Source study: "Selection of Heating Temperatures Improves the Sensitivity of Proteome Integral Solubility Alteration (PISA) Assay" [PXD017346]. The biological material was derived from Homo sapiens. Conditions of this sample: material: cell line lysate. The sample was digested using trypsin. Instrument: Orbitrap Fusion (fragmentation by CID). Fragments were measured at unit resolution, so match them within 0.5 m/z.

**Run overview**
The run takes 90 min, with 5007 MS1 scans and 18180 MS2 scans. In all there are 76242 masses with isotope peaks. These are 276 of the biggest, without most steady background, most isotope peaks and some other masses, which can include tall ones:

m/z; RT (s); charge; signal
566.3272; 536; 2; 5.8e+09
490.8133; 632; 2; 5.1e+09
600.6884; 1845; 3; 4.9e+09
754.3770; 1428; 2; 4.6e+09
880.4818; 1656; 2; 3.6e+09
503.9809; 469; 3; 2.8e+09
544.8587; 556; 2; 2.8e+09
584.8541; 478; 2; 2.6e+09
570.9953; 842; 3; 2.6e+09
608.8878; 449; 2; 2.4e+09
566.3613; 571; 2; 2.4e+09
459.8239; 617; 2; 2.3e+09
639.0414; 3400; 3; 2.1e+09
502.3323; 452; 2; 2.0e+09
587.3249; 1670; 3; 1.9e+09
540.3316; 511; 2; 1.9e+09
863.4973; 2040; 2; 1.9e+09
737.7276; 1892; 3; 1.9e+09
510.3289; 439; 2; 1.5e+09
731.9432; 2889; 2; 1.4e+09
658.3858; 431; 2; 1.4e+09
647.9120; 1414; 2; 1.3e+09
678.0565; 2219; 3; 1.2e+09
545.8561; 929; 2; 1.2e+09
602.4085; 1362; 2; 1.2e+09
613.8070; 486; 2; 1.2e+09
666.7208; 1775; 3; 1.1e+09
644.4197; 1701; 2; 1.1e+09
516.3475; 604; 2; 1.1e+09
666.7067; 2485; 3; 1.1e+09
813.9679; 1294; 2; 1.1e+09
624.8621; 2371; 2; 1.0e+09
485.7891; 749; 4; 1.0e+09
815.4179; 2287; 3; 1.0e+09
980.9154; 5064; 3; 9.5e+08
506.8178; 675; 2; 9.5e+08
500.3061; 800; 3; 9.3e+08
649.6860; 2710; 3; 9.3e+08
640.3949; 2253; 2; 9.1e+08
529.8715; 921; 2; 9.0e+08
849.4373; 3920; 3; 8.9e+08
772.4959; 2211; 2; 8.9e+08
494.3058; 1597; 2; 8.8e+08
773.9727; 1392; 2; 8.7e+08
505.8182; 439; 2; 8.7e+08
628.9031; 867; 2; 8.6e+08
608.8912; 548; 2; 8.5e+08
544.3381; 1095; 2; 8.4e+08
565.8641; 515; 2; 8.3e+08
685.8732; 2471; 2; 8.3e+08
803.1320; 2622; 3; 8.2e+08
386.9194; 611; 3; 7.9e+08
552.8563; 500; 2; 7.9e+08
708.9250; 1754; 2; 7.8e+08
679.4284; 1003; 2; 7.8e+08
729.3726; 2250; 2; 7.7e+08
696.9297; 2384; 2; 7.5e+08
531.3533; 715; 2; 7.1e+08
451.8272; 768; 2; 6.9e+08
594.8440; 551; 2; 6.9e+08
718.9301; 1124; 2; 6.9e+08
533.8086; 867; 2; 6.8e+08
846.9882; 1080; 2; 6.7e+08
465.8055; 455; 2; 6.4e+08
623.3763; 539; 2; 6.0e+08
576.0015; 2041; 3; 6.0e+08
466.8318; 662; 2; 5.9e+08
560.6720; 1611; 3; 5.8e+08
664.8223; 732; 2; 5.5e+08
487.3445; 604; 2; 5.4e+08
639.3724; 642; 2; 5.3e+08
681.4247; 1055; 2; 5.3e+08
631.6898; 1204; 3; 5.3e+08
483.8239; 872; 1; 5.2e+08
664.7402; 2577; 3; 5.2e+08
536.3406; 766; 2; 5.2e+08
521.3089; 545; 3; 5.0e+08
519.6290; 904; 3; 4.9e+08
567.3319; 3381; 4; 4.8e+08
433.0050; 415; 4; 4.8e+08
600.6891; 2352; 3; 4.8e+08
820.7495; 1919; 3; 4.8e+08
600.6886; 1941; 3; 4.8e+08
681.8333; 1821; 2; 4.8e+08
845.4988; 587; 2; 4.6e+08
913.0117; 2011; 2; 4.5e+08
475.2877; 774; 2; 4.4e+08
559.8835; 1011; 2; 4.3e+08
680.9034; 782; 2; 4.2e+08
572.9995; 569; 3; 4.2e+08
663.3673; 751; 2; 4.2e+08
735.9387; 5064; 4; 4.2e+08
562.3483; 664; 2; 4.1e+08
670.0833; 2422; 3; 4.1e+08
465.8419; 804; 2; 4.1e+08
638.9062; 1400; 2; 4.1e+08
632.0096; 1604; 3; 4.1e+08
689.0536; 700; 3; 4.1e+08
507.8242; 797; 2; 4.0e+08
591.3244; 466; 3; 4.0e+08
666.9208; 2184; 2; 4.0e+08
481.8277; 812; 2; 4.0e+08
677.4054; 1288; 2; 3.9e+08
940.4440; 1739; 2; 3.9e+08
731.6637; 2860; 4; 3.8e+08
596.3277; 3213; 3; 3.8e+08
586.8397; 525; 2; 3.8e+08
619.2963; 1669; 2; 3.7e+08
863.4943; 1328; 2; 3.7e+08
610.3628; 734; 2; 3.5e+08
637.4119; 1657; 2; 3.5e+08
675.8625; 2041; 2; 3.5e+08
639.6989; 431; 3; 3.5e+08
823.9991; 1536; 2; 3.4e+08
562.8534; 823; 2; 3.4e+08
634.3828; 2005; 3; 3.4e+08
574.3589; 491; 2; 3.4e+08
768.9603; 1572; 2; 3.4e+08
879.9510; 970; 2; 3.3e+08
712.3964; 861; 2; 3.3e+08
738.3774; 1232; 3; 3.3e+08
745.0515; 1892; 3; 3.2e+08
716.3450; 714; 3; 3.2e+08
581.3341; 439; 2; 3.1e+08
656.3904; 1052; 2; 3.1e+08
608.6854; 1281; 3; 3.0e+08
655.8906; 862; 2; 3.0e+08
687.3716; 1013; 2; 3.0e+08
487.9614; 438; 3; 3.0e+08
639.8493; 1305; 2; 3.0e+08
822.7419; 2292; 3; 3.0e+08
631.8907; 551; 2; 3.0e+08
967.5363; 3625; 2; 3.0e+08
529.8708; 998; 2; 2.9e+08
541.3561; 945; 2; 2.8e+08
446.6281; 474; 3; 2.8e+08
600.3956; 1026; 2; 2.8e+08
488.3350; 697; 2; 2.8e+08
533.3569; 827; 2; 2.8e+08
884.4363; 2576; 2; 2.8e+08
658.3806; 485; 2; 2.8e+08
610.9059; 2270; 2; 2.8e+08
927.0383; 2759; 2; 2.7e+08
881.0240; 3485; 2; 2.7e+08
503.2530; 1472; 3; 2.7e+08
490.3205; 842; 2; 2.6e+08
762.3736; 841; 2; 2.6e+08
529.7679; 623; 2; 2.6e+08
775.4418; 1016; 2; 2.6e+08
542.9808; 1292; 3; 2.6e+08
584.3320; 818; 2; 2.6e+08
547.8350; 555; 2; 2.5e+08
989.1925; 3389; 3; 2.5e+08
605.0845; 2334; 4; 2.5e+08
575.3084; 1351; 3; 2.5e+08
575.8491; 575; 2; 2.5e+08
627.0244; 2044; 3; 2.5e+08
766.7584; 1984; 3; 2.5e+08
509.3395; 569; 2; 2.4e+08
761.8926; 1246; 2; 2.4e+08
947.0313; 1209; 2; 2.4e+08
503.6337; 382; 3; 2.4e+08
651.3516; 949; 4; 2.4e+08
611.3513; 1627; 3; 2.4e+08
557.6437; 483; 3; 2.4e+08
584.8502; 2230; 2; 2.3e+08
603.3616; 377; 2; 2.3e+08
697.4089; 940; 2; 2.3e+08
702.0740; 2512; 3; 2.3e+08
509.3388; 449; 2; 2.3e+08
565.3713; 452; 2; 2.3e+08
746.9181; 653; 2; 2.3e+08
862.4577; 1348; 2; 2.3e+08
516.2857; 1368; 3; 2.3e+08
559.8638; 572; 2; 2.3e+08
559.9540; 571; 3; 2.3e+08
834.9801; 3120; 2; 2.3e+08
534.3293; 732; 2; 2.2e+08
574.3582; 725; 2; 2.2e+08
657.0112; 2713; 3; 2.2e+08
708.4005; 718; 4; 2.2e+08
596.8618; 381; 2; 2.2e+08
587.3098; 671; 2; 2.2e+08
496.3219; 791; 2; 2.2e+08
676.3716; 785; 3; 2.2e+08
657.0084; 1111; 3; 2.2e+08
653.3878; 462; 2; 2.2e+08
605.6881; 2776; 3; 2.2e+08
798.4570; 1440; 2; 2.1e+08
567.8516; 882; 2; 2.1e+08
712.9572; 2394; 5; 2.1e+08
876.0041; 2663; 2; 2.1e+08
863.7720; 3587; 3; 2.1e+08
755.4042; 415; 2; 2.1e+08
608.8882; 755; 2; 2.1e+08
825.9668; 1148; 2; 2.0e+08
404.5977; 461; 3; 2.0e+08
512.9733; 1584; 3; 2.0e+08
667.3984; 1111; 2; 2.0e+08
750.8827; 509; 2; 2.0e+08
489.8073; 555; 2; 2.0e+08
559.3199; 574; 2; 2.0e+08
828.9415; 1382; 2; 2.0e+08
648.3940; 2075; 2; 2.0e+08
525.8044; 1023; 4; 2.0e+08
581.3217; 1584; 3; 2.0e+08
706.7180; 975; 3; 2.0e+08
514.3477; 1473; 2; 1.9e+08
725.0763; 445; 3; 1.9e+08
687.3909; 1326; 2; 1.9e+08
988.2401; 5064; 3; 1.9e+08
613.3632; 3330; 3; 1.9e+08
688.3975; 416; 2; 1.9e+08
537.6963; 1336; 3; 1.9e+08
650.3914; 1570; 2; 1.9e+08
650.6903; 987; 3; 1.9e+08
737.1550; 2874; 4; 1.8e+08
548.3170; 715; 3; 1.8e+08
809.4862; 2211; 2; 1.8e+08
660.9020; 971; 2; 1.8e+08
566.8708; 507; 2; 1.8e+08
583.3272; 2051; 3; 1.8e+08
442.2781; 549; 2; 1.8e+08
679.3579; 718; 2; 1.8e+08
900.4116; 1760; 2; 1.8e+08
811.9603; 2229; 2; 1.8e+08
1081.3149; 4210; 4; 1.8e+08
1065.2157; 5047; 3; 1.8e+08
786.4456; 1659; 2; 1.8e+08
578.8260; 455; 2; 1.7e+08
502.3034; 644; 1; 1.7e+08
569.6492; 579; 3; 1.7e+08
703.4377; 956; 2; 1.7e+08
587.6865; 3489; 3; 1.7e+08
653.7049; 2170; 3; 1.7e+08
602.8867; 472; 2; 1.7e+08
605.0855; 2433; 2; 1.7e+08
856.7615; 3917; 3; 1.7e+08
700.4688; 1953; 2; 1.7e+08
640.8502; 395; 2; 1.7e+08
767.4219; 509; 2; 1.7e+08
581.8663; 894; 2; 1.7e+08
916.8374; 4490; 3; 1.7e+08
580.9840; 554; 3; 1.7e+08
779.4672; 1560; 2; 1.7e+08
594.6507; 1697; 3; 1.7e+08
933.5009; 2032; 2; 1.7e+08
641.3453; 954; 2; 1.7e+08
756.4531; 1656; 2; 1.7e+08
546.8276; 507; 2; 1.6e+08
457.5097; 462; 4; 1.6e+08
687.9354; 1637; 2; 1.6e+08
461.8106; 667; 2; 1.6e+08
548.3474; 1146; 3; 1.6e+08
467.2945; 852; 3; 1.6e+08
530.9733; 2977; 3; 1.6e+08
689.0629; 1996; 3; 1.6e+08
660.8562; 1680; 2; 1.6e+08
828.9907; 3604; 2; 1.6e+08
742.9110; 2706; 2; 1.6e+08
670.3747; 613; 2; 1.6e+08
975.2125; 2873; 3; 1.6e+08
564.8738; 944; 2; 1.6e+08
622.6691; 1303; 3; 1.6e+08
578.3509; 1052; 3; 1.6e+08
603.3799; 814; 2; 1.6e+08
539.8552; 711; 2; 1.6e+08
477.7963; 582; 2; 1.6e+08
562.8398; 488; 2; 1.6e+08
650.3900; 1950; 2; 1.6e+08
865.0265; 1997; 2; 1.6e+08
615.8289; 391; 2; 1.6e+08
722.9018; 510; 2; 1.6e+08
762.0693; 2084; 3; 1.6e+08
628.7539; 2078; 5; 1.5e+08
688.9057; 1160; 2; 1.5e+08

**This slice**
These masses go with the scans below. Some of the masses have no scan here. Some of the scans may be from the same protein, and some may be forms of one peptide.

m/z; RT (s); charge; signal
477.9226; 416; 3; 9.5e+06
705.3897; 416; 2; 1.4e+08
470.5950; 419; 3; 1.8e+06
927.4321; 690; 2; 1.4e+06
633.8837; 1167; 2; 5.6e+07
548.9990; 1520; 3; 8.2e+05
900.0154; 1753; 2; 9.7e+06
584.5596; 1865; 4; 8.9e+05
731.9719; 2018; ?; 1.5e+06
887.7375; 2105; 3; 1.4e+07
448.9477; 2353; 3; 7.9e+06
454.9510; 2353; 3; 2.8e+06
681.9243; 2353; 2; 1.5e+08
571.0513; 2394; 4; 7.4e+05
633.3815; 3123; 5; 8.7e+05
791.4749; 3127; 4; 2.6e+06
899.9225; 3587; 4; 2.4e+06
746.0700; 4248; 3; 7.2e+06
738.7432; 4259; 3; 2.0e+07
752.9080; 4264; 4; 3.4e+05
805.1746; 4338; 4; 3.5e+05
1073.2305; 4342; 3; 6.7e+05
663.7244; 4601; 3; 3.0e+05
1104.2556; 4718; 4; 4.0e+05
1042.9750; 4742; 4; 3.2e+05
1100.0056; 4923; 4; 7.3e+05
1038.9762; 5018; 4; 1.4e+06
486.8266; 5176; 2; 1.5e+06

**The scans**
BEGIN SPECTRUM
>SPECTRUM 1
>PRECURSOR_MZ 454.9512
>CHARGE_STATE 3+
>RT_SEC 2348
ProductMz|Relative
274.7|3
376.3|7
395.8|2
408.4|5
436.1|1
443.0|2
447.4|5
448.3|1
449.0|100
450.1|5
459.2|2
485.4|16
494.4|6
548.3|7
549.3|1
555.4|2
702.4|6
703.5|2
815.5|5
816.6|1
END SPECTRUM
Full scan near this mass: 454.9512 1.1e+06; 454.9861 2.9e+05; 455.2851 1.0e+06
Peaks accounted for: y1 +K[TMT6plex] at 376.3, y2 +A at 447.4, y3 +T at 548.3, y3++ at 274.7, b3 +[TMT6plex]-LPD at 555.4, b4 +F at 702.4, b5 +L at 815.5, b5++ at 408.4, b7++ +TA at 494.4, b7-H2O++ at 485.4, precursor-H2O+++ at 449.0, y2 M+1 at 448.3, y3 M+1 at 549.3, b4 M+1 at 703.5, b5 M+1 at 816.6
Best candidate: [TMT6plex]-LPDFLTAK[TMT6plex]
Confidence: confident, 99%

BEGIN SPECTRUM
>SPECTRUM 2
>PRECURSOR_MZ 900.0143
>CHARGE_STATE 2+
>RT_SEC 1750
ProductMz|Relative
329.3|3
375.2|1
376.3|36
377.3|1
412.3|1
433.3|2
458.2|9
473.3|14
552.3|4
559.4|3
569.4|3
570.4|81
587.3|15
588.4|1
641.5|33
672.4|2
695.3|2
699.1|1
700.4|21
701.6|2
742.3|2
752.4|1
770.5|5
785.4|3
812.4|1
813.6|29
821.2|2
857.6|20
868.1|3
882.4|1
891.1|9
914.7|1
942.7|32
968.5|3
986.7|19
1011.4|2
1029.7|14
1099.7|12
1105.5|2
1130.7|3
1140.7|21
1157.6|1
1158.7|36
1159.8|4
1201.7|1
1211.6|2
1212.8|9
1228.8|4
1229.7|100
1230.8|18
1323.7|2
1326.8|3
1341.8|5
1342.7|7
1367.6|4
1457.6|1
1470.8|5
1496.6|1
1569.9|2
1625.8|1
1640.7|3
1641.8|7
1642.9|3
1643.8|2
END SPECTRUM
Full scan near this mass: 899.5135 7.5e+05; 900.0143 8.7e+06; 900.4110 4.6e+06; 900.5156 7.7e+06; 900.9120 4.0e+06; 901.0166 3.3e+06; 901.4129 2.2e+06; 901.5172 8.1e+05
Peaks accounted for: y1 +K[TMT6plex] at 376.3, y2 +P at 473.3, y3 +P at 570.4, y4 +A at 641.5, y5 +E at 770.5, y6 +S at 857.6, y7 +E at 986.7, y8 +I at 1099.7, y9 +L at 1212.8, y10 +E at 1341.8, y11 +E at 1470.8, b1 +[TMT6plex]-V at 329.3, b2 +E at 458.2, b3 +E at 587.3, b4 +L at 700.4, b5 +I at 813.6, b6 +E at 942.7, b7 +S at 1029.7, b8 +E at 1158.7, b9 +A at 1229.7, b10 +P at 1326.8, y3-H2O at 552.3, y7-H2O at 968.5, b3-H2O at 569.4, b8-H2O at 1140.7, b9-H2O at 1211.6, a3 at 559.4, a5 at 785.4, a8 at 1130.7, precursor-H2O++ at 891.1, y1 M+1 at 377.3, b3 M+1 at 588.4, b4 M+1 at 701.6, b8 M+1 at 1159.8, b9 M+1 at 1230.8
Best candidate: [TMT6plex]-VEELIESEAPPK[TMT6plex]
Confidence: confident, 99%

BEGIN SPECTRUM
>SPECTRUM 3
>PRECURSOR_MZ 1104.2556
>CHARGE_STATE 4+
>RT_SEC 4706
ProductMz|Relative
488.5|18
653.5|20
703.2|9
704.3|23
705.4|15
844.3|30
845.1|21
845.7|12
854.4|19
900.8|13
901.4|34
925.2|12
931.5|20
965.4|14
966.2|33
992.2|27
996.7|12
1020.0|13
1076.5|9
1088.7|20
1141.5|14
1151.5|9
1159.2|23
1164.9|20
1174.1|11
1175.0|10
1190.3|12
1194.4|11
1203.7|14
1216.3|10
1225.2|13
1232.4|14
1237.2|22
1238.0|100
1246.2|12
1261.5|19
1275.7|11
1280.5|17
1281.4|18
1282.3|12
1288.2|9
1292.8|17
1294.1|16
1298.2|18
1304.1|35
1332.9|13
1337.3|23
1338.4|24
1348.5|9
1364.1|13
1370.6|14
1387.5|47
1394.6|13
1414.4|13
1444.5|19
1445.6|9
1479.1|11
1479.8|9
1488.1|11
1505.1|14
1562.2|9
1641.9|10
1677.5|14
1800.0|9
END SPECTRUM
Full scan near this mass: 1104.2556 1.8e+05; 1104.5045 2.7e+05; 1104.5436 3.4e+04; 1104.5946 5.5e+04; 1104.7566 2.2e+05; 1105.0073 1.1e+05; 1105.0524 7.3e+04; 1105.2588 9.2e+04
Peaks accounted for: y4 at 488.5, y6 +SE at 704.3, y8 +NL at 931.5, y11 +DDM at 1292.8, y14 +DSF at 1641.9, y17++ +EIV at 992.2, y23++ at 1364.1, b10++ at 653.5, b16++ at 965.4, b19++ +SNW at 1159.2, b20++ +N at 1216.3, b21++ +E at 1280.5, b22++ +I at 1337.3, b24++ +VD at 1444.5, b25++ +S at 1488.1, y11-NH3 at 1275.7, y20-H2O++ at 1190.3
Best candidate: [TMT6plex]-SRDN[Deamidated]GPDGM[Oxidation]EPEGVIESNWNEIVDSFDDMNLSESLLR at M+1
Confidence: possible, 40%

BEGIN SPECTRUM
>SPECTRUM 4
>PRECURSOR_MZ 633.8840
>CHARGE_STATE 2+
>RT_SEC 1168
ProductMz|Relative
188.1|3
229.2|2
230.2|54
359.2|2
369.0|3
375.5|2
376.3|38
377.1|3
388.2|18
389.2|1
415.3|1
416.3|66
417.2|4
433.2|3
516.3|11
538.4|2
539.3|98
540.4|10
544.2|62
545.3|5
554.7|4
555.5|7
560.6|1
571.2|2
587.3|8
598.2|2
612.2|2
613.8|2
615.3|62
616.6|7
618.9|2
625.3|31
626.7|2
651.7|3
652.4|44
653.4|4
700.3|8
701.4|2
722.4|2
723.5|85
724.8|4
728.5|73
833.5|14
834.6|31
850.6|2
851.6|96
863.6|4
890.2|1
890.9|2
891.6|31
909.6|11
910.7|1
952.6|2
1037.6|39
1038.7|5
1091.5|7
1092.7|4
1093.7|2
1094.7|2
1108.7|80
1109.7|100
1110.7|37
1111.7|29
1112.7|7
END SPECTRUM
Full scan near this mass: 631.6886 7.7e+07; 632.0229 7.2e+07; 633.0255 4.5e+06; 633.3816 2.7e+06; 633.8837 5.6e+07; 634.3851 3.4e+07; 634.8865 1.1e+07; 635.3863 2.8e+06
Peaks accounted for: none made
Best candidate: unassigned

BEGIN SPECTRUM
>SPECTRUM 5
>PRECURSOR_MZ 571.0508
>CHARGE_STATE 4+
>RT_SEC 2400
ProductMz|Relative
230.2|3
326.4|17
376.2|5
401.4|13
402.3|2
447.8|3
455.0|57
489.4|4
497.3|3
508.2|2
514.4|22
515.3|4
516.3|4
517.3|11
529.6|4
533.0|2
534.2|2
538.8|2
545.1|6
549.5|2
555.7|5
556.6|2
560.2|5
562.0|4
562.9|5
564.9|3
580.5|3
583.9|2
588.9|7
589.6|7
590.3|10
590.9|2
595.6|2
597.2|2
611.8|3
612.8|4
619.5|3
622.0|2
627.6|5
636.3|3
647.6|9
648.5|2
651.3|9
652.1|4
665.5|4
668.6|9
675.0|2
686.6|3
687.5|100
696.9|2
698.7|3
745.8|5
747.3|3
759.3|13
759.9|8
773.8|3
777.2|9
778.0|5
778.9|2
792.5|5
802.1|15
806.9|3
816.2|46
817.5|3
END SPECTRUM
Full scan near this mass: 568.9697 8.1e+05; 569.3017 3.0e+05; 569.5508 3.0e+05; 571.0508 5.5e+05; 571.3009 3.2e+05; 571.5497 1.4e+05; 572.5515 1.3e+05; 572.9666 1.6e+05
Peaks accounted for: y3 +ILR at 401.4, y4 +I at 514.4, y5++ +H at 326.4, y8++ +SGI at 455.0, y11++ +FTD[Cation:Na] at 647.6, y12++ +V at 696.9, y15++ +SGP at 817.5, b3 +[TMT6plex]-TGE at 517.3, b6 +MSG at 792.5, b11++ at 687.5, b13++ +SG at 759.3, b14++ +I at 816.2, y18+++ or y5 at 651.3, y3 M+1 at 402.3, y4 M+1 at 515.3
Best candidate: [TMT6plex]-TGEMSGPVFTDSGIHIILR plus a sodium ion in place of a proton (+21.982 Da), site not determined
Confidence: probable, 90%

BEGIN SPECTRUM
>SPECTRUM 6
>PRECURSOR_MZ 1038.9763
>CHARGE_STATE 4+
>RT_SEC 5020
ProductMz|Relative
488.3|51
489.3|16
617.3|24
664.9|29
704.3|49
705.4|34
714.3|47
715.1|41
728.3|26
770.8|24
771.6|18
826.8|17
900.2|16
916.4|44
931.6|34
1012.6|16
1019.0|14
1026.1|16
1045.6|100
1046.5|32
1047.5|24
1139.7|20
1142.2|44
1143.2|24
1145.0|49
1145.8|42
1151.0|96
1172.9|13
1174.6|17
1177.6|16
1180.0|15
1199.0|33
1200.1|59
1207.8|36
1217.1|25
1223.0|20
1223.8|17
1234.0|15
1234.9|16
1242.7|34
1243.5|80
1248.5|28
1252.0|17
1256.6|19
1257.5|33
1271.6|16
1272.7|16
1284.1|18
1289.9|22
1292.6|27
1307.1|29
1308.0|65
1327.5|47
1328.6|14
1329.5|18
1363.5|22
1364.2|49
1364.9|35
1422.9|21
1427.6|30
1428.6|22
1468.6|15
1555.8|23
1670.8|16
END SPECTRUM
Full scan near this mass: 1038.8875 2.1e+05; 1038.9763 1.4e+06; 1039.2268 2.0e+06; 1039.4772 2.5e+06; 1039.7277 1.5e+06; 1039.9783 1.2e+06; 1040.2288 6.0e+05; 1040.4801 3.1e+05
Peaks accounted for: y4 at 488.3, y5 +E at 617.3, y6 +S at 704.3, y8 +NL at 931.6, y10 +DM at 1177.6, y11 +D at 1292.6, y19++ at 1142.2, y20++ +N at 1199.0, y21++ +S at 1242.7, y22++ +E at 1307.1, y23++ +I at 1363.5, b5 at 728.3, b7 +GM at 916.4, b8 +E at 1045.6, b10 +PE at 1271.6, b12 +GV at 1427.6, b21++ at 1256.6, y4 M+1 at 489.3, b8 M+1 at 1046.5, b10 M+1 at 1272.7, b12 M+1 at 1428.6
Best candidate: [TMT6plex]-DNGPDGMEPEGVIESNWNEIVDSFDDMNLSESLLR
Confidence: probable, 90%

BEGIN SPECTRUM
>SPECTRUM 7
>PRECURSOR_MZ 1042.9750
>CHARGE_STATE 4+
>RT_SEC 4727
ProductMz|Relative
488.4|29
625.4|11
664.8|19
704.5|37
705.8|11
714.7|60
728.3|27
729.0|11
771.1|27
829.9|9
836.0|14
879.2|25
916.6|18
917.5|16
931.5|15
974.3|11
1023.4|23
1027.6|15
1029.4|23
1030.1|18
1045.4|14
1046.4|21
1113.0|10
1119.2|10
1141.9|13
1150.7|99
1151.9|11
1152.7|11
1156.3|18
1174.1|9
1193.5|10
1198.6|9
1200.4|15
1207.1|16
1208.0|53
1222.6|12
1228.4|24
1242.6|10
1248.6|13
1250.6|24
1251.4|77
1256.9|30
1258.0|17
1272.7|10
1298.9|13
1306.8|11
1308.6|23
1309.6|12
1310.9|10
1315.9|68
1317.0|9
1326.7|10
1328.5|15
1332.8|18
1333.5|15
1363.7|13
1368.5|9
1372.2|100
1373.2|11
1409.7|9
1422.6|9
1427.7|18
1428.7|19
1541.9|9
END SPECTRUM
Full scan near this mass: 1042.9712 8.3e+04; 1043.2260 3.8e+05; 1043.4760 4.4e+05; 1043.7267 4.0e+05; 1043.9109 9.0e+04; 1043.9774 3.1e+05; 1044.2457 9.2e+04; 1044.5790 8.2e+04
Against scan 6, the neutral mass is about 15.99 Da heavier. Shared peaks include scan 6's b7, b8, b12, b21++, y4, y6 and y8. Moved by the same mass, divided by the ion's charge: scan 6's y10 to 1193.5, y11 to 1308.6, y21++ to 1250.6.
Peaks accounted for: y4 at 488.4, y6 +SE at 704.5, y8 +NL at 931.5, y10 +DM[Oxidation] at 1193.5, y11 +D at 1308.6, y21++ at 1250.6, b7 at 916.6, b8 +E at 1045.4, b11 +PEG at 1328.5, b12 +V at 1427.7, b19++ at 1150.7, b21++ +IV at 1256.9, b12-H2O at 1409.7, y15++ or b15++ at 879.2, y20++ or b20++ at 1207.1, y11 M+1 at 1309.6, b12 M+1 at 1428.7
Best candidate: [TMT6plex]-DNGPDGMEPEGVIESNWNEIVDSFDDM[Oxidation]NLSESLLR
Confidence: probable, 90%

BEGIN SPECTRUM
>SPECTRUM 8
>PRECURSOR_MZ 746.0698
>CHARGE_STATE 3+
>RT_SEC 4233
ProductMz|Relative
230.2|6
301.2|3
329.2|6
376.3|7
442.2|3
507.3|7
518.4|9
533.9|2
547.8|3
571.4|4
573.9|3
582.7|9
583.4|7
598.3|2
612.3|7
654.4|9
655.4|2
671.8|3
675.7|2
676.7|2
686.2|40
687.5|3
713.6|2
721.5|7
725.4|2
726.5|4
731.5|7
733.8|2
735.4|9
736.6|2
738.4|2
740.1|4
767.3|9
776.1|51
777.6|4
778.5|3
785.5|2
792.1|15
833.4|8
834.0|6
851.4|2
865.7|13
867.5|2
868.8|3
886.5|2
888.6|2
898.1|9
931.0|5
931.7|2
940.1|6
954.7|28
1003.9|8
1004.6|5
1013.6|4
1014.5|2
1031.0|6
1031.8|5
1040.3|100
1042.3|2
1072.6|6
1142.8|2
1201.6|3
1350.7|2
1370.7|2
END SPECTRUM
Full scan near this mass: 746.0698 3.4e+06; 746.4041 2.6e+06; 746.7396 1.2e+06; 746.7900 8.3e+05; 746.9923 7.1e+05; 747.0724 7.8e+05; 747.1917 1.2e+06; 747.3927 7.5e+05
Peaks accounted for: y1 +K[TMT6plex] at 376.3, y2 +M at 507.3, y3 +F at 654.4, y6 +FVL at 1013.6, y7++ +E[Cation:Na] at 582.7, y9 +GE at 1350.7, y9++ at 675.7, y11++ +VT at 776.1, y12++ +D at 833.4, y13++ +E at 898.1, y14++ +L at 954.7, b1 +[TMT6plex]-V at 329.2, b2 +L at 442.2, b3 +E at 571.4, b5 +DV at 785.5, b6 +T at 886.5, b8 +GE at 1072.6, b9++ +E[Cation:Na] at 612.3, b10 +F at 1370.7, b11++ +V at 735.4, b12++ +L at 792.1, b13++ +F at 865.7, b14++ +M at 931.0, y7-H2O++ at 573.9, a1 at 301.2, b10++ or b4 at 686.2, y3 M+1 at 655.4, y6 M+1 at 1014.5
Best candidate: [TMT6plex]-VLEDVTGEEFVLFMK[TMT6plex] with a sodium ion in place of a proton (+21.982 Da); the site is not settled
Confidence: probable, 90%

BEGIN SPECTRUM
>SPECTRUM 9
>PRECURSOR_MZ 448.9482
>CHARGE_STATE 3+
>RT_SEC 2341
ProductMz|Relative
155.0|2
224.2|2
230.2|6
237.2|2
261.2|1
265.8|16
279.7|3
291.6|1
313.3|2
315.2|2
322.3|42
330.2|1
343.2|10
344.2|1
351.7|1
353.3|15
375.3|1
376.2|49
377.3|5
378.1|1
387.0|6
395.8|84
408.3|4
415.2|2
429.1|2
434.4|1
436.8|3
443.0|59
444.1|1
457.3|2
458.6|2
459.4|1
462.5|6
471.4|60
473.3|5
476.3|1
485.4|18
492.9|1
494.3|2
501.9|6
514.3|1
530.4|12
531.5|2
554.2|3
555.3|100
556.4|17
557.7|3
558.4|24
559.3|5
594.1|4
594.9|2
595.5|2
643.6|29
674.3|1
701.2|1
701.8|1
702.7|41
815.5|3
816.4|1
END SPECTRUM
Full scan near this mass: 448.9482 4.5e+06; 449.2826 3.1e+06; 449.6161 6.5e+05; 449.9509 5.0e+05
Relative to scan 1, the neutral mass is about 18.01 Da lighter. The peaks in common include scan 1's b3, b5, b5++ and y1. Moved by the same mass, divided by the ion's charge: scan 1's b7++ to 485.4, y3 to 530.4, y3++ to 265.8.
Peaks accounted for: y1 +K[TMT6plex] at 376.2, y2++ +A at 224.2, y3 +T[Dehydrated] at 530.4, y3++ at 265.8, y4 +L at 643.6, y4++ at 322.3, y5++ +F at 395.8, y7++ +PD at 501.9, b1 +[TMT6plex]-L at 343.2, b3 +PD at 555.3, b5 +FL at 815.5, b5++ at 408.3, b7++ +T[Dehydrated]A at 485.4, precursor-H2O+++ at 443.0, y1 M+1 at 377.3, y3 M+1 at 531.5, b3 M+1 at 556.4, b5 M+1 at 816.4
Best candidate: [TMT6plex]-LPDFLT[Dehydrated]AK[TMT6plex]
Confidence: probable, 85%

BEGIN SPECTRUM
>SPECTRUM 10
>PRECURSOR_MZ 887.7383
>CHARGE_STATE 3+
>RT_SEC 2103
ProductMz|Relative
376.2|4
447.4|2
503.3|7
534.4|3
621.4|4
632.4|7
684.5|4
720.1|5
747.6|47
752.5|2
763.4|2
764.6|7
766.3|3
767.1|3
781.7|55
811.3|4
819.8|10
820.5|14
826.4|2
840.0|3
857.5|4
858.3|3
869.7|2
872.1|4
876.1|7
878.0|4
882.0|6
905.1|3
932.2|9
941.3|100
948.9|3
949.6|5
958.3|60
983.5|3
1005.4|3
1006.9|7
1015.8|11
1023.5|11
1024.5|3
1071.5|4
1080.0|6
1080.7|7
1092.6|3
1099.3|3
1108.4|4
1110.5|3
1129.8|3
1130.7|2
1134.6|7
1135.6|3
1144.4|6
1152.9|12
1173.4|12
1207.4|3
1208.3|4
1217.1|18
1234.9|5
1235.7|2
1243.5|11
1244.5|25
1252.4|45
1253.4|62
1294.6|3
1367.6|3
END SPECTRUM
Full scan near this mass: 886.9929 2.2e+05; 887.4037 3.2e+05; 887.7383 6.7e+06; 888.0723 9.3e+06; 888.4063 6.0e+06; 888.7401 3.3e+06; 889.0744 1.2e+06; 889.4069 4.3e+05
Peaks accounted for: y2 +AK[TMT6plex] at 447.4, y3 +S at 534.4, y5 +C[Carbamidomethyl]S at 781.7, y8 +FSD[Cation:Na] at 1152.9, y10++ +SQ at 684.5, y11++ +A at 720.1, y15++ at 958.3, y16++ +D at 1015.8, y19++ +GEE at 1173.4, b4 at 632.4, b5 +D at 747.6, b7 +FE at 1023.5, b8 +S at 1110.5, b10 +LA at 1294.6, b15++ at 941.3, y5-NH3 at 764.6, b8-H2O at 1092.6, b15-H2O++ at 932.2, y13++ or b13-H2O++ at 819.8, b7 M+1 at 1024.5
Best candidate: [TMT6plex]-SGEEDFESLASQFSDC[Carbamidomethyl]SSAK[TMT6plex] and a sodium ion in place of a proton (+21.982 Da), position not fixed by the fragments
Confidence: probable, 90%

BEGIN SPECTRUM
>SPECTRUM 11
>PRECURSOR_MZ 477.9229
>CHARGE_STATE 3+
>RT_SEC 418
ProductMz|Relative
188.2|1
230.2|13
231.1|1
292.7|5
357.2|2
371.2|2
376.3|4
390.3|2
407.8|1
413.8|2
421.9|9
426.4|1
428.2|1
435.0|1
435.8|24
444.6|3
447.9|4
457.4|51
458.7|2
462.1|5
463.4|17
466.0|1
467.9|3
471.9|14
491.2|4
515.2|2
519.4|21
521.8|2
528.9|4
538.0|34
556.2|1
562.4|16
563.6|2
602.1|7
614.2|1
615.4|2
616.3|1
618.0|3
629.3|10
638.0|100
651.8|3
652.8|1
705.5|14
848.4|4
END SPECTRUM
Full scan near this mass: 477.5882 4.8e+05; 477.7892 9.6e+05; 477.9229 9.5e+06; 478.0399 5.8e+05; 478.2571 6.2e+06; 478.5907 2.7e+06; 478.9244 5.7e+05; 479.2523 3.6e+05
Peaks accounted for: y1 +K[TMT6plex] at 376.3, y2 +S at 463.4, y3 +V at 562.4, y6++ +VTE[Cation:Na] at 457.4, b1 +[TMT6plex]-C[Carbamidomethyl] at 390.3, b5++ at 435.8, b7++ +VS at 528.9, a2 at 491.2, precursor-H2O+++ at 471.9
Best candidate: [TMT6plex]-C[Carbamidomethyl]EVTEVSK[TMT6plex] with a sodium ion in place of a proton (+21.982 Da) (unlocalised)
Confidence: probable, 90%

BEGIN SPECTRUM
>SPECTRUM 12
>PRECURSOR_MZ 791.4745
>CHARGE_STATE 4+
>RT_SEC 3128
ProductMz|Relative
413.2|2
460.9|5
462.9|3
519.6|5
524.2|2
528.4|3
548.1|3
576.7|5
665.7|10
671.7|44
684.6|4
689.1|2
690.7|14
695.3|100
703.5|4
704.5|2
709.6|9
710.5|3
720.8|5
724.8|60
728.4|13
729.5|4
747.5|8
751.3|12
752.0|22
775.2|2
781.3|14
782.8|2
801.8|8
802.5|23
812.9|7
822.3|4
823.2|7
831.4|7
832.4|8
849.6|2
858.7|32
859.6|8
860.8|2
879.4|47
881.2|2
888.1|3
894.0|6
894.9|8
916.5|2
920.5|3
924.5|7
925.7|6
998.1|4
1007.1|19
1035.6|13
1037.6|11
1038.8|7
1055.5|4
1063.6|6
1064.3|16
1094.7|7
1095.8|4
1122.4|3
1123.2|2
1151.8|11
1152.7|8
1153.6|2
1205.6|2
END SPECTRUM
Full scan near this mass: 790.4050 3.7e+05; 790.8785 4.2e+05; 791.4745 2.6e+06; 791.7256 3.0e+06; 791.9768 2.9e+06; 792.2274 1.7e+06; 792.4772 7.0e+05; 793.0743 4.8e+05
Peaks accounted for: y6 at 920.5, y11++ at 695.3, y13++ +TL at 801.8, y14++ +L at 858.7, y15++ +A at 894.0, y17+++ +PQ at 671.7, y18++ +G at 1035.6, y18+++ at 690.7, y19++ +G at 1063.6, b3 +[TMT6plex]-NAI at 528.4, b5 +SL at 728.4, b7 +PV at 924.5, b8 +I at 1037.6, b9 +G at 1094.7, b10 +G at 1151.8, b13++ +PQA at 724.8, b14++ +L at 781.3, b15++ +T at 831.4, b16++ +L at 888.1, y19+++ or y4-NH3 at 709.6, y24+++ or b16-H2O++ at 879.4, b5 M+1 at 729.5, b8 M+1 at 1038.8, b9 M+1 at 1095.8, b10 M+1 at 1152.7
Best candidate: [TMT6plex]-NAISLPVIGGPQALTLPTAQAPPK[TMT6plex]PPR
Confidence: confident, 99%

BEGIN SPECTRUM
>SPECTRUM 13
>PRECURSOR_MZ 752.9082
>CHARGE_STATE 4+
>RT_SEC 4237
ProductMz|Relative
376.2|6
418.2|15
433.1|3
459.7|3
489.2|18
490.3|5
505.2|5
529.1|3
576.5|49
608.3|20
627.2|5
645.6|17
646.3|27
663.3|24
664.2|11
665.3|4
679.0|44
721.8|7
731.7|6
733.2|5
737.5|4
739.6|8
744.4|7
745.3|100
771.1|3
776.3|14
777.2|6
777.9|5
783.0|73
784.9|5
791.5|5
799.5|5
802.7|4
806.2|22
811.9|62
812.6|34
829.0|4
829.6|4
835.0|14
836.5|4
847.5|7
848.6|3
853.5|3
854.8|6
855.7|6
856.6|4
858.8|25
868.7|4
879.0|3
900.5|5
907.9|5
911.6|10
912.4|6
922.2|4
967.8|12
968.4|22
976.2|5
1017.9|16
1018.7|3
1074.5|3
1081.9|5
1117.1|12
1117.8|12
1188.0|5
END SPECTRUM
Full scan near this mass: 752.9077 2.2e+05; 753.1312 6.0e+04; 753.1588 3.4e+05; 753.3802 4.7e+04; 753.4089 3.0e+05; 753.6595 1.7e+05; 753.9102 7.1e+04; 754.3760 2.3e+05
Peaks accounted for: y3 +QDR at 418.2, y4 +A at 489.2, y5 +S at 576.5, y6 +S at 663.3, y7 +I at 776.3, y8 +A at 847.5, y10 +VQ at 1074.5, b12++ at 911.6, b13++ +I at 968.4, b14++ +V at 1017.9, b16++ +QA at 1117.1, y6-NH3 at 646.3, b4-H2O at 900.5, y4 M+1 at 490.3, y6 M+1 at 664.2, y7 M+1 at 777.2, y8 M+1 at 848.6
Best candidate: [TMT6plex]-DESK[TMT6plex]PPFSYAQLIVQAISSAQDR
Confidence: confident, 99%

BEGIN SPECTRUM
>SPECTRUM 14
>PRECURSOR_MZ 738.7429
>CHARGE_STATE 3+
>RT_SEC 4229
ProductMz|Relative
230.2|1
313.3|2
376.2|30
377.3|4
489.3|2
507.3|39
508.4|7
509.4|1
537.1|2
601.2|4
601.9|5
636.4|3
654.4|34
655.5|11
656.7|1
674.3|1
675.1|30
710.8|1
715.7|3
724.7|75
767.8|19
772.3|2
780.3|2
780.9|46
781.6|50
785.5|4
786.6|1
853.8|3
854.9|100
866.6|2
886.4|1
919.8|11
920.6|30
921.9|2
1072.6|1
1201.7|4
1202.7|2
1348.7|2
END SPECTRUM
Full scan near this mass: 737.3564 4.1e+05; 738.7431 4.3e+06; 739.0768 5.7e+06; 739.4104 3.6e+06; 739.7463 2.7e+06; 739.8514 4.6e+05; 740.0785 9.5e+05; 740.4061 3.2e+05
Against scan 8, this peptide measures about 21.98 Da lighter. Recurring here: that scan's b5, b8, y1, y2 and y3. Shifted by that mass, divided by the ion's charge: that scan's b9++ to 601.2, b10 to 1348.7, b11++ to 724.7, b12++ to 780.9, b13++ to 854.9.
Peaks accounted for: y1 +K[TMT6plex] at 376.2, y2 +M at 507.3, y3 +F at 654.4, y5 +VL at 866.6, b5 at 785.5, b8 +TGE at 1072.6, b9 +E at 1201.7, b9++ at 601.2, b10 +F at 1348.7, b10++ at 675.1, b11++ +V at 724.7, b12++ +L at 780.9, b13++ +F at 854.9, b14++ +M at 919.8, y2-H2O at 489.3, y1 M+1 at 377.3, y2 M+1 at 508.4, y3 M+1 at 655.5, b5 M+1 at 786.6, b9 M+1 at 1202.7
Best candidate: [TMT6plex]-VLEDVTGEEFVLFMK[TMT6plex]
Confidence: confident, 99%

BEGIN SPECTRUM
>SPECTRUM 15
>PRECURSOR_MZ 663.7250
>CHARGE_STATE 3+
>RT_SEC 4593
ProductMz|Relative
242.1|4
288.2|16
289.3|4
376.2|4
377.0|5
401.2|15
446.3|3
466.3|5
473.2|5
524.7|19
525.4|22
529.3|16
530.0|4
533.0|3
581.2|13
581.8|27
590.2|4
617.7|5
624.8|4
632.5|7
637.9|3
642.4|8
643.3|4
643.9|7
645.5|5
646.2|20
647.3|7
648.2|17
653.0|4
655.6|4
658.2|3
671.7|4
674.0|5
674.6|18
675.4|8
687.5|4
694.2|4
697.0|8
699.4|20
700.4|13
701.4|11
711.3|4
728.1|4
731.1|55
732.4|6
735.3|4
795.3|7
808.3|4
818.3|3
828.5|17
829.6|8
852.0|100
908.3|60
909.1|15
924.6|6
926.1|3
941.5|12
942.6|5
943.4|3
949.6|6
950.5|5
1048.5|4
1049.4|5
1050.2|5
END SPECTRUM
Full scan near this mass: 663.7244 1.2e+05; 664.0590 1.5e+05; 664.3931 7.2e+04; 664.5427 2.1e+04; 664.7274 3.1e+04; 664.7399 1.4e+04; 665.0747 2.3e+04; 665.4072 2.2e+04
Peaks accounted for: y2 +IR at 288.2, y3 +L at 401.2, y4 +Q at 529.3, y5 +I at 642.4, y6 +G at 699.4, y7 +E at 828.5, y8 +L at 941.5, b6 at 949.6, b7 +V at 1048.5, b7++ at 524.7, b8++ +L at 581.8, b9++ +E at 646.2, b10++ +G at 674.6, b11++ +I at 731.1, b14++ +QLI at 908.3, y5 M+1 at 643.3, y7 M+1 at 829.6, y8 M+1 at 942.6
Best candidate: [TMT6plex]-IYDITNVLEGIQLIR
Confidence: probable, 90%

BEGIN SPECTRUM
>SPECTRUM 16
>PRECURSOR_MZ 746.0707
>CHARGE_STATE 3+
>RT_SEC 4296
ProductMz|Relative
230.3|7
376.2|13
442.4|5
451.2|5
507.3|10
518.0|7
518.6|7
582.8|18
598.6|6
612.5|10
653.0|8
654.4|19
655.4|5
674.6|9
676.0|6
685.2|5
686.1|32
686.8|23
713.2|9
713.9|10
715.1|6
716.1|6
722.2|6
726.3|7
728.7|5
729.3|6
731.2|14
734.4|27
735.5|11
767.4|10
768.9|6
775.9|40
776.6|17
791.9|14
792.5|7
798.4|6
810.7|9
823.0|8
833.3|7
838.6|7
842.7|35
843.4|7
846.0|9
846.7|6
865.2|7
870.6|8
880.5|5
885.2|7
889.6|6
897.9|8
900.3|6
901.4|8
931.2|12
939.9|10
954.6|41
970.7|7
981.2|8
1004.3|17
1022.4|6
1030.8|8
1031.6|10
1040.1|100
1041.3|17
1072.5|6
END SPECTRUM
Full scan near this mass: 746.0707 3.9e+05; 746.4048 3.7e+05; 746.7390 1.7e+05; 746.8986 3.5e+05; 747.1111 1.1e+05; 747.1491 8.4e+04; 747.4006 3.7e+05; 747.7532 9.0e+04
Same precursor as scan 8. Shared peaks include that scan's y2, y3, y7++, y9++, y11++, y12++, y13++ and y14++.
Peaks accounted for: y1 +K[TMT6plex] at 376.2, y2 +M at 507.3, y3 +F at 654.4, y4 +L at 767.4, y7++ +E[Cation:Na]FV at 582.8, y9++ +GE at 676.0, y11++ +VT at 775.9, y12++ +D at 833.3, y13++ +E at 897.9, y14++ +L at 954.6, b2 +[TMT6plex]-VL at 442.4, b8 at 1072.5, b9++ +E[Cation:Na] at 612.5, b10++ +F at 686.1, b12++ +VL at 791.9, b14++ +FM at 931.2, y3 M+1 at 655.4
Best candidate: [TMT6plex]-VLEDVTGEEFVLFMK[TMT6plex], carrying a sodium ion in place of a proton (+21.982 Da) at an undetermined site
Confidence: probable, 90%

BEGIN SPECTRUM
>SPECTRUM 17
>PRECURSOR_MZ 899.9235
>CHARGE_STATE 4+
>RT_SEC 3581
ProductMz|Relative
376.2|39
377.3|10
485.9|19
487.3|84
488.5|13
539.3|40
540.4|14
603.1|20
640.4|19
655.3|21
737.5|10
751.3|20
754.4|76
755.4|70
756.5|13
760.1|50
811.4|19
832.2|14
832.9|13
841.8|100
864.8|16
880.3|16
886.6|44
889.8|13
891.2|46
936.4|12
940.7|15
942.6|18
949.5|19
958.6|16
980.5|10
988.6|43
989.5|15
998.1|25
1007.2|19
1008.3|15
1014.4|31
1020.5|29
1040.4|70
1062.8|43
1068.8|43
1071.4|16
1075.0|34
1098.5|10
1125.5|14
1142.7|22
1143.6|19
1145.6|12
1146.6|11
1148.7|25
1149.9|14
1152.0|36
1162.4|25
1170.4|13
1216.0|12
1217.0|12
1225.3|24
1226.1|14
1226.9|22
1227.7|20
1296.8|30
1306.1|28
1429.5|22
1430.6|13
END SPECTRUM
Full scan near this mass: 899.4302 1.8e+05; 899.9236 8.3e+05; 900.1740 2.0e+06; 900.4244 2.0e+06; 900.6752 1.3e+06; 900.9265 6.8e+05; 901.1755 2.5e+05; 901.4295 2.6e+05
Peaks accounted for: y1 +K[TMT6plex] at 376.2, y2 +Y at 539.3, y3 +T at 640.4, y4 +D at 755.4, y5 +M at 886.6, y8 +GTT at 1145.6, y11++ +PYL at 760.1, y15++ at 1007.2, y18++ +FC[Carbamidomethyl]E at 1225.3, b3 +[TMT6plex]-SGI at 487.3, b5 +PA at 655.3, b6 +V at 754.4, b8 +SF at 988.6, b9 +C[Carbamidomethyl] at 1148.7, b15++ at 958.6, b16++ +Y at 1040.4, y15-H2O++ at 998.1, y14++ or b15-H2O++ at 949.5, y16++ or y7-NH3 at 1071.4, y1 M+1 at 377.3, y2 M+1 at 540.4, y4 M+1 at 756.5, b8 M+1 at 989.5, y8 M+1 at 1146.6, b9 M+1 at 1149.9
Best candidate: [TMT6plex]-SGIPAVSFC[Carbamidomethyl]FC[Carbamidomethyl]EDTDYPYLGTTMDTYK[TMT6plex]
Confidence: confident, 99%

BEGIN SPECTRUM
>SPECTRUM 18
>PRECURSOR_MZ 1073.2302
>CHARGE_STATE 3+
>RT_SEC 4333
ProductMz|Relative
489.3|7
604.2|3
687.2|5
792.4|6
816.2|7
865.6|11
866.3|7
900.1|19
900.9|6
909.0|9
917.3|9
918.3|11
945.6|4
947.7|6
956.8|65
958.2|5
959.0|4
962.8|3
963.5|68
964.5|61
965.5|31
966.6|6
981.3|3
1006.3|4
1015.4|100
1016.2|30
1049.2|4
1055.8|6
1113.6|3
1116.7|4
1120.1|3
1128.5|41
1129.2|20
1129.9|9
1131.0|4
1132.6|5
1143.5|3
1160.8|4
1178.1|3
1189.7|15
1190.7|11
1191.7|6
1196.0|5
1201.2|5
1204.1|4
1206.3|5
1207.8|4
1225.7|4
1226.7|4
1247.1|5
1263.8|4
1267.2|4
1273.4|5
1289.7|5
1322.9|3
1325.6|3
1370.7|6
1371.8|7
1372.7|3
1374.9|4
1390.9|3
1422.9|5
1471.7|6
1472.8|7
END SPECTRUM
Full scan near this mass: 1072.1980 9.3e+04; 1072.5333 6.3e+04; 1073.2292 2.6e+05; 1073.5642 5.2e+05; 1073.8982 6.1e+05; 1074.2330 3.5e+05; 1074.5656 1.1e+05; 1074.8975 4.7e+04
Peaks accounted for: y2 +LK[TMT6plex] at 489.3, y3 +D at 604.2, y5 +FD at 866.3, y6 +P at 963.5, y8 +LL at 1189.7, y15++ at 981.3, b4 at 687.2, b5 +E at 816.2, b6 +T at 917.3, b10 at 1370.7, b14++ at 909.0, b16++ +LV at 1015.4, b18++ +LL at 1128.5, b14-H2O++ at 900.1, b15-H2O++ at 956.8, b13++ or y13-NH3++ at 865.6, y8 M+1 at 1190.7
Best candidate: [TMT6plex]-NVEDETPQDLTEESLVLLPFDDLK[TMT6plex]
Confidence: probable, 90%

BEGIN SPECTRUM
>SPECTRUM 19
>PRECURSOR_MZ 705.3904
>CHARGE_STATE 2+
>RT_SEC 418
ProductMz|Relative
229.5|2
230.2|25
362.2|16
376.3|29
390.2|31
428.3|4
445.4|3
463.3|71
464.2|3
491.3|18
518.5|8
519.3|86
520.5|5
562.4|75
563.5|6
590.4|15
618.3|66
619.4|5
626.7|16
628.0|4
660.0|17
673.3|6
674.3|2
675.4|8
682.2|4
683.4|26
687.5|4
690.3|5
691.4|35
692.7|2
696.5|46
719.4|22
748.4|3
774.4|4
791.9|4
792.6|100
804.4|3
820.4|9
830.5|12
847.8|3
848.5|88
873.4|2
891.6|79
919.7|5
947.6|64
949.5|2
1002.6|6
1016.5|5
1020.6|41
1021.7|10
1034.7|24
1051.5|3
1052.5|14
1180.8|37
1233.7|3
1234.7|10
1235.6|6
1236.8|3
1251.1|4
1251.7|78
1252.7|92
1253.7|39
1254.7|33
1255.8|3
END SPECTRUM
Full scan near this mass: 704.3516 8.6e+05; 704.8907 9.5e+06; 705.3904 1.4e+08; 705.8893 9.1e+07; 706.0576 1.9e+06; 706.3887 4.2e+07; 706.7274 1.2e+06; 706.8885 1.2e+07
Against scan 11, the neutral mass is about 21.98 Da lighter. Shared peaks include that scan's b1, y1, y2 and y3.
Peaks accounted for: y1 +K[TMT6plex] at 376.3, y2 +S at 463.3, y3 +V at 562.4, y4 +E at 691.4, y5 +T at 792.6, y6 +V at 891.6, y7 +E at 1020.6, b1 +[TMT6plex]-C[Carbamidomethyl] at 390.2, b2 +E at 519.3, b3 +V at 618.3, b4 +T at 719.4, b5 +E at 848.5, b6 +V at 947.6, b7 +S at 1034.7, y2-H2O at 445.4, y4-H2O at 673.3, y7-H2O at 1002.6, b5-H2O at 830.5, b7-H2O at 1016.5, a1 at 362.2, a2 at 491.3, a3 at 590.4, a5 at 820.4, precursor-H2O++ at 696.5, y2 M+1 at 464.2, y3 M+1 at 563.5, b3 M+1 at 619.4, y4-H2O M+1 at 674.3, y7 M+1 at 1021.7
Best candidate: [TMT6plex]-C[Carbamidomethyl]EVTEVSK[TMT6plex]
Confidence: confident, 99%

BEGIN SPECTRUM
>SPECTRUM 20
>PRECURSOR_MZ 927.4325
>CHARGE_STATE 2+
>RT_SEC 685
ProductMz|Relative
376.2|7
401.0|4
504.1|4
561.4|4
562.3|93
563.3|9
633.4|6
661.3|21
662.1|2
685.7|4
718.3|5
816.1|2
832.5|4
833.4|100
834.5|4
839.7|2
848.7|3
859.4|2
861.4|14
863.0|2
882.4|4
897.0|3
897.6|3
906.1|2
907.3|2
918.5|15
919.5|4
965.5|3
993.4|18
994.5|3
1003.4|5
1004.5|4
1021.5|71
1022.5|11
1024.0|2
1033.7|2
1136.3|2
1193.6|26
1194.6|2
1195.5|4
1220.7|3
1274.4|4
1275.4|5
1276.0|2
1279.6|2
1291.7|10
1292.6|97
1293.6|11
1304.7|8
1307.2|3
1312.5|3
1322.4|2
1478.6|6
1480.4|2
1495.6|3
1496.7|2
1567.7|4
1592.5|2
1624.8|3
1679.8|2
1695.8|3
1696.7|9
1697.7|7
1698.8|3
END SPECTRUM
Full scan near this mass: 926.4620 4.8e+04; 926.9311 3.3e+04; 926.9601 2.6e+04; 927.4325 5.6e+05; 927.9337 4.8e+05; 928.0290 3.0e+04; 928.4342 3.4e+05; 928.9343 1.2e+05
Peaks accounted for: y1 +K[TMT6plex] at 376.2, y2 +W at 562.3, y5 +PSD at 861.4, y6 +C[Carbamidomethyl] at 1021.5, y8 +GD at 1193.6, y11 +NME at 1567.7, b4 at 661.3, b5 +G at 718.3, b6 +D at 833.4, b7 +C[Carbamidomethyl] at 993.4, b10 +PSD at 1292.6, b11 +W at 1478.6, y6-H2O at 1003.4, y9-H2O at 1304.7, b10-H2O at 1274.4, b10-NH3 at 1275.4, a4 at 633.4, precursor-H2O++ at 918.5, y2 M+1 at 563.3, b6 M+1 at 834.5, b7 M+1 at 994.5, y6 M+1 at 1022.5, y8 M+1 at 1194.6, b10 M+1 at 1293.6
Best candidate: [TMT6plex]-GNMEGDC[Carbamidomethyl]PSDWK[TMT6plex]
Confidence: confident, 99%

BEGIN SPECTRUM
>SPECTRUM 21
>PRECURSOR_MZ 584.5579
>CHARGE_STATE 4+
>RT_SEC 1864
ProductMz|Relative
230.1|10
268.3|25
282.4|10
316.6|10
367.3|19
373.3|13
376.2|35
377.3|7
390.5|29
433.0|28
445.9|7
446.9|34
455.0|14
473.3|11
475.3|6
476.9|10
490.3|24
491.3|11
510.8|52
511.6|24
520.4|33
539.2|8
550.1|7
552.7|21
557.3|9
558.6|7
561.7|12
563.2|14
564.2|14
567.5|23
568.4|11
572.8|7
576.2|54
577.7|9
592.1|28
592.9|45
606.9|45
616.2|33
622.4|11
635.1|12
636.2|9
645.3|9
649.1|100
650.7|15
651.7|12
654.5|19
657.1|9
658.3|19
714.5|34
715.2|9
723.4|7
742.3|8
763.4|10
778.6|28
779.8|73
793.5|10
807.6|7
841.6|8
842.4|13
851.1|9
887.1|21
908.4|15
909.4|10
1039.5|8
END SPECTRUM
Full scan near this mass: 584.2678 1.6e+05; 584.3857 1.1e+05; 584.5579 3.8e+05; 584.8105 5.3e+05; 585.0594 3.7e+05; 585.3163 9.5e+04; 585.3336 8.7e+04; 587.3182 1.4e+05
Peaks accounted for: none made
Best candidate: no reliable match

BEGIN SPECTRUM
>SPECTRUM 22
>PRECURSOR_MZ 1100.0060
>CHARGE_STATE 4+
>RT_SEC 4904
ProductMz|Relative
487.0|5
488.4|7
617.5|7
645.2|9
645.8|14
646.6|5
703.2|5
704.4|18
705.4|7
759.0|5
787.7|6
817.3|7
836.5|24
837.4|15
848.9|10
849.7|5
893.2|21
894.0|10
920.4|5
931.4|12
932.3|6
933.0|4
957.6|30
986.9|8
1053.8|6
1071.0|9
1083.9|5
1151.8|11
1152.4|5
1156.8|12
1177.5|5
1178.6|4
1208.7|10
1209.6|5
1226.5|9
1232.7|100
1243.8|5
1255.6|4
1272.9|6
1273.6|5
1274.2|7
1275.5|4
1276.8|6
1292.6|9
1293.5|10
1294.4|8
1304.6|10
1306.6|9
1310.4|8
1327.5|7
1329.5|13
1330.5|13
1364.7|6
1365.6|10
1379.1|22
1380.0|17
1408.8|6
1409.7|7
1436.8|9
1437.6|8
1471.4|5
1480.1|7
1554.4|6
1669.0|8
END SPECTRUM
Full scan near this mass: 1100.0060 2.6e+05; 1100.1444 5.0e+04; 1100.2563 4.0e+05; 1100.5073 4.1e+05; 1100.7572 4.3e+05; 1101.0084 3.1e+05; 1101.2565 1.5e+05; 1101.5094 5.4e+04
Compared with scan 6, this peptide measures about 244.12 Da heavier. The peaks in common include that scan's y4, y5, y6, y8, y10 and y11. Moved by the same mass, divided by the ion's charge: scan 6's b21++ to 1379.1 (b23++ here).
Peaks accounted for: y4 at 488.4, y5 +E at 617.5, y6 +S at 704.4, y8 +NL at 931.4, y10 +DM at 1177.5, y11 +D at 1292.6, b4 at 703.2, b10++ at 645.2, b14++ at 836.5, b15++ +I at 893.2, b16++ +E at 957.6, b21++ at 1272.9, b22++ +I at 1329.5, b23++ +V at 1379.1, y6 M+1 at 705.4, y8 M+1 at 932.3, y10 M+1 at 1178.6
Best candidate: [TMT6plex]-SRDN[Deamidated]GPDGMEPEGVIESNWNEIVDSFDDMNLSESLLR
Confidence: likely, 80%

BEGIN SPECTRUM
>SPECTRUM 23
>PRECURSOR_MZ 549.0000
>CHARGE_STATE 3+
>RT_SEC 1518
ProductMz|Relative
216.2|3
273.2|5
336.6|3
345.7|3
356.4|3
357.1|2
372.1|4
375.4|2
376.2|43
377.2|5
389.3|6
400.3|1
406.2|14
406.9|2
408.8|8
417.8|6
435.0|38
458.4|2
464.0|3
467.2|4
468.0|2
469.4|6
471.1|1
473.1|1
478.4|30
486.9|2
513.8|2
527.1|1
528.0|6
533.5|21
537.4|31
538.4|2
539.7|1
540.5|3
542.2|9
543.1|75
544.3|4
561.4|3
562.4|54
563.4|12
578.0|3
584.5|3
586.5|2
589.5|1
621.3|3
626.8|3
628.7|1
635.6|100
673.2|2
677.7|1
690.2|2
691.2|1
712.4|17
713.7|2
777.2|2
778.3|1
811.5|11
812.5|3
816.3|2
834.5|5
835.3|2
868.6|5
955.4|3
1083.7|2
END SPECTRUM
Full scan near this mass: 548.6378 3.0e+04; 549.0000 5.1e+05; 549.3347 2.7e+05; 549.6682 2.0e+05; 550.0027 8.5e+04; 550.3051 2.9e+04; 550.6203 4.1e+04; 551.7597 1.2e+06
Peaks accounted for: y1 +K[TMT6plex] at 376.2, y2 +W at 562.4, y3++ +Q at 345.7, y4++ +S at 389.3, y5 +G at 834.5, y5++ at 417.8, y6++ +V at 467.2, b4 at 584.5, b5 +Q at 712.4, b6 +V at 811.5, b6++ at 406.2, b7 +G at 868.6, b7++ at 435.0, b8++ +S at 478.4, b9 +Q at 1083.7, b9++ at 542.2, b10++ +W at 635.6, b9-H2O++ at 533.5, precursor-H2O+++ at 543.1, y1 M+1 at 377.2, y2 M+1 at 563.4, b6 M+1 at 812.5, y5 M+1 at 835.3
Best candidate: [TMT6plex]-LVAAQVGSQWK[TMT6plex]
Confidence: confident, 99%

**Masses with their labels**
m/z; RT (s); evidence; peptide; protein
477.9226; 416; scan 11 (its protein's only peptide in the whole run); [TMT6plex]-C[Carbamidomethyl]EVTEVSK[TMT6plex] + a sodium ion in place of a proton (+21.982 Da) (site open); AHSA1 (rests on one peptide)
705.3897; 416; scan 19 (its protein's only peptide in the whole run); [TMT6plex]-C[Carbamidomethyl]EVTEVSK[TMT6plex]; AHSA1 (rests on one peptide)
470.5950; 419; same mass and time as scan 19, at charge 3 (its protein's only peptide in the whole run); [TMT6plex]-C[Carbamidomethyl]EVTEVSK[TMT6plex]; AHSA1 (rests on one peptide)
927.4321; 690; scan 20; [TMT6plex]-GNMEGDC[Carbamidomethyl]PSDWK[TMT6plex]; TFRC
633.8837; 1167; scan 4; unassigned; -
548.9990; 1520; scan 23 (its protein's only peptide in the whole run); [TMT6plex]-LVAAQVGSQWK[TMT6plex]; TNFRSF21 (rests on one peptide)
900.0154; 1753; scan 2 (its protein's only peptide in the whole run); [TMT6plex]-VEELIESEAPPK[TMT6plex]; ARK2N (rests on one peptide)
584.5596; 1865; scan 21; unassigned; -
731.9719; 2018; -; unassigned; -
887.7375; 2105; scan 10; [TMT6plex]-SGEEDFESLASQFSDC[Carbamidomethyl]SSAK[TMT6plex] with a sodium ion in place of a proton (+21.982 Da); the site is not settled; PIN1
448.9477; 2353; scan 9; [TMT6plex]-LPDFLT[Dehydrated]AK[TMT6plex]; API5
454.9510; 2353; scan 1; [TMT6plex]-LPDFLTAK[TMT6plex]; API5
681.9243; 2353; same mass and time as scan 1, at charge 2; [TMT6plex]-LPDFLTAK[TMT6plex]; API5
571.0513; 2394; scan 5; [TMT6plex]-TGEMSGPVFTDSGIHIILR, carrying a sodium ion in place of a proton (+21.982 Da) at an undetermined site; PIN1
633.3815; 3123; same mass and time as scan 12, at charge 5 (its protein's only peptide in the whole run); [TMT6plex]-NAISLPVIGGPQALTLPTAQAPPK[TMT6plex]PPR; CDC42EP2 (rests on one peptide)
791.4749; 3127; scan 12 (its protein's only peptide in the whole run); [TMT6plex]-NAISLPVIGGPQALTLPTAQAPPK[TMT6plex]PPR; CDC42EP2 (rests on one peptide)
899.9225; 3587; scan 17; [TMT6plex]-SGIPAVSFC[Carbamidomethyl]FC[Carbamidomethyl]EDTDYPYLGTTMDTYK[TMT6plex]; TFRC
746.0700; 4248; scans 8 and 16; [TMT6plex]-VLEDVTGEEFVLFMK[TMT6plex] + a sodium ion in place of a proton (+21.982 Da) (site open); API5
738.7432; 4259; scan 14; [TMT6plex]-VLEDVTGEEFVLFMK[TMT6plex]; API5
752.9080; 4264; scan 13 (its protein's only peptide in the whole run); [TMT6plex]-DESK[TMT6plex]PPFSYAQLIVQAISSAQDR; FOXK1 (rests on one peptide)
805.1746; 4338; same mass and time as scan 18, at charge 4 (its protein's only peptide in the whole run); [TMT6plex]-NVEDETPQDLTEESLVLLPFDDLK[TMT6plex]; NFKBIE (rests on one peptide)
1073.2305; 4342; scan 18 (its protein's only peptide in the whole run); [TMT6plex]-NVEDETPQDLTEESLVLLPFDDLK[TMT6plex]; NFKBIE (rests on one peptide)
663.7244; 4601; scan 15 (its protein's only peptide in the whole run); [TMT6plex]-IYDITNVLEGIQLIR; E2F2 (rests on one peptide)
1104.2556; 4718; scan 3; [TMT6plex]-SRDN[Deamidated]GPDGM[Oxidation]EPEGVIESNWNEIVDSFDDMNLSESLLR at M+1 (only a guess); EIF4A1, if the peptide is right
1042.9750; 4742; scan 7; [TMT6plex]-DNGPDGMEPEGVIESNWNEIVDSFDDM[Oxidation]NLSESLLR; EIF4A1
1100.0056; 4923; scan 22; [TMT6plex]-SRDN[Deamidated]GPDGMEPEGVIESNWNEIVDSFDDMNLSESLLR (uncertain); EIF4A1, if the peptide is right
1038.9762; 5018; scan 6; [TMT6plex]-DNGPDGMEPEGVIESNWNEIVDSFDDMNLSESLLR; EIF4A1
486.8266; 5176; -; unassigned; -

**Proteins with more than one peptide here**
- Scans 1, 8, 9, 14 and 16: 2 peptides of Apoptosis inhibitor 5 (API5, Q9BZZ5). These scans cover residues 182-196 and 357-364 of its 524 residues.
- Scans 5 and 10: 2 peptides of Peptidyl-prolyl cis-trans isomerase NIMA-interacting 1 (PIN1, Q13526). These scans cover residues 98-117 and 143-161 of its 163 residues.
- Scans 17 and 20: 2 peptides of Transferrin receptor protein 1 (TFRC, P02786). These scans cover residues 347-358 and 548-574 of its 760 residues.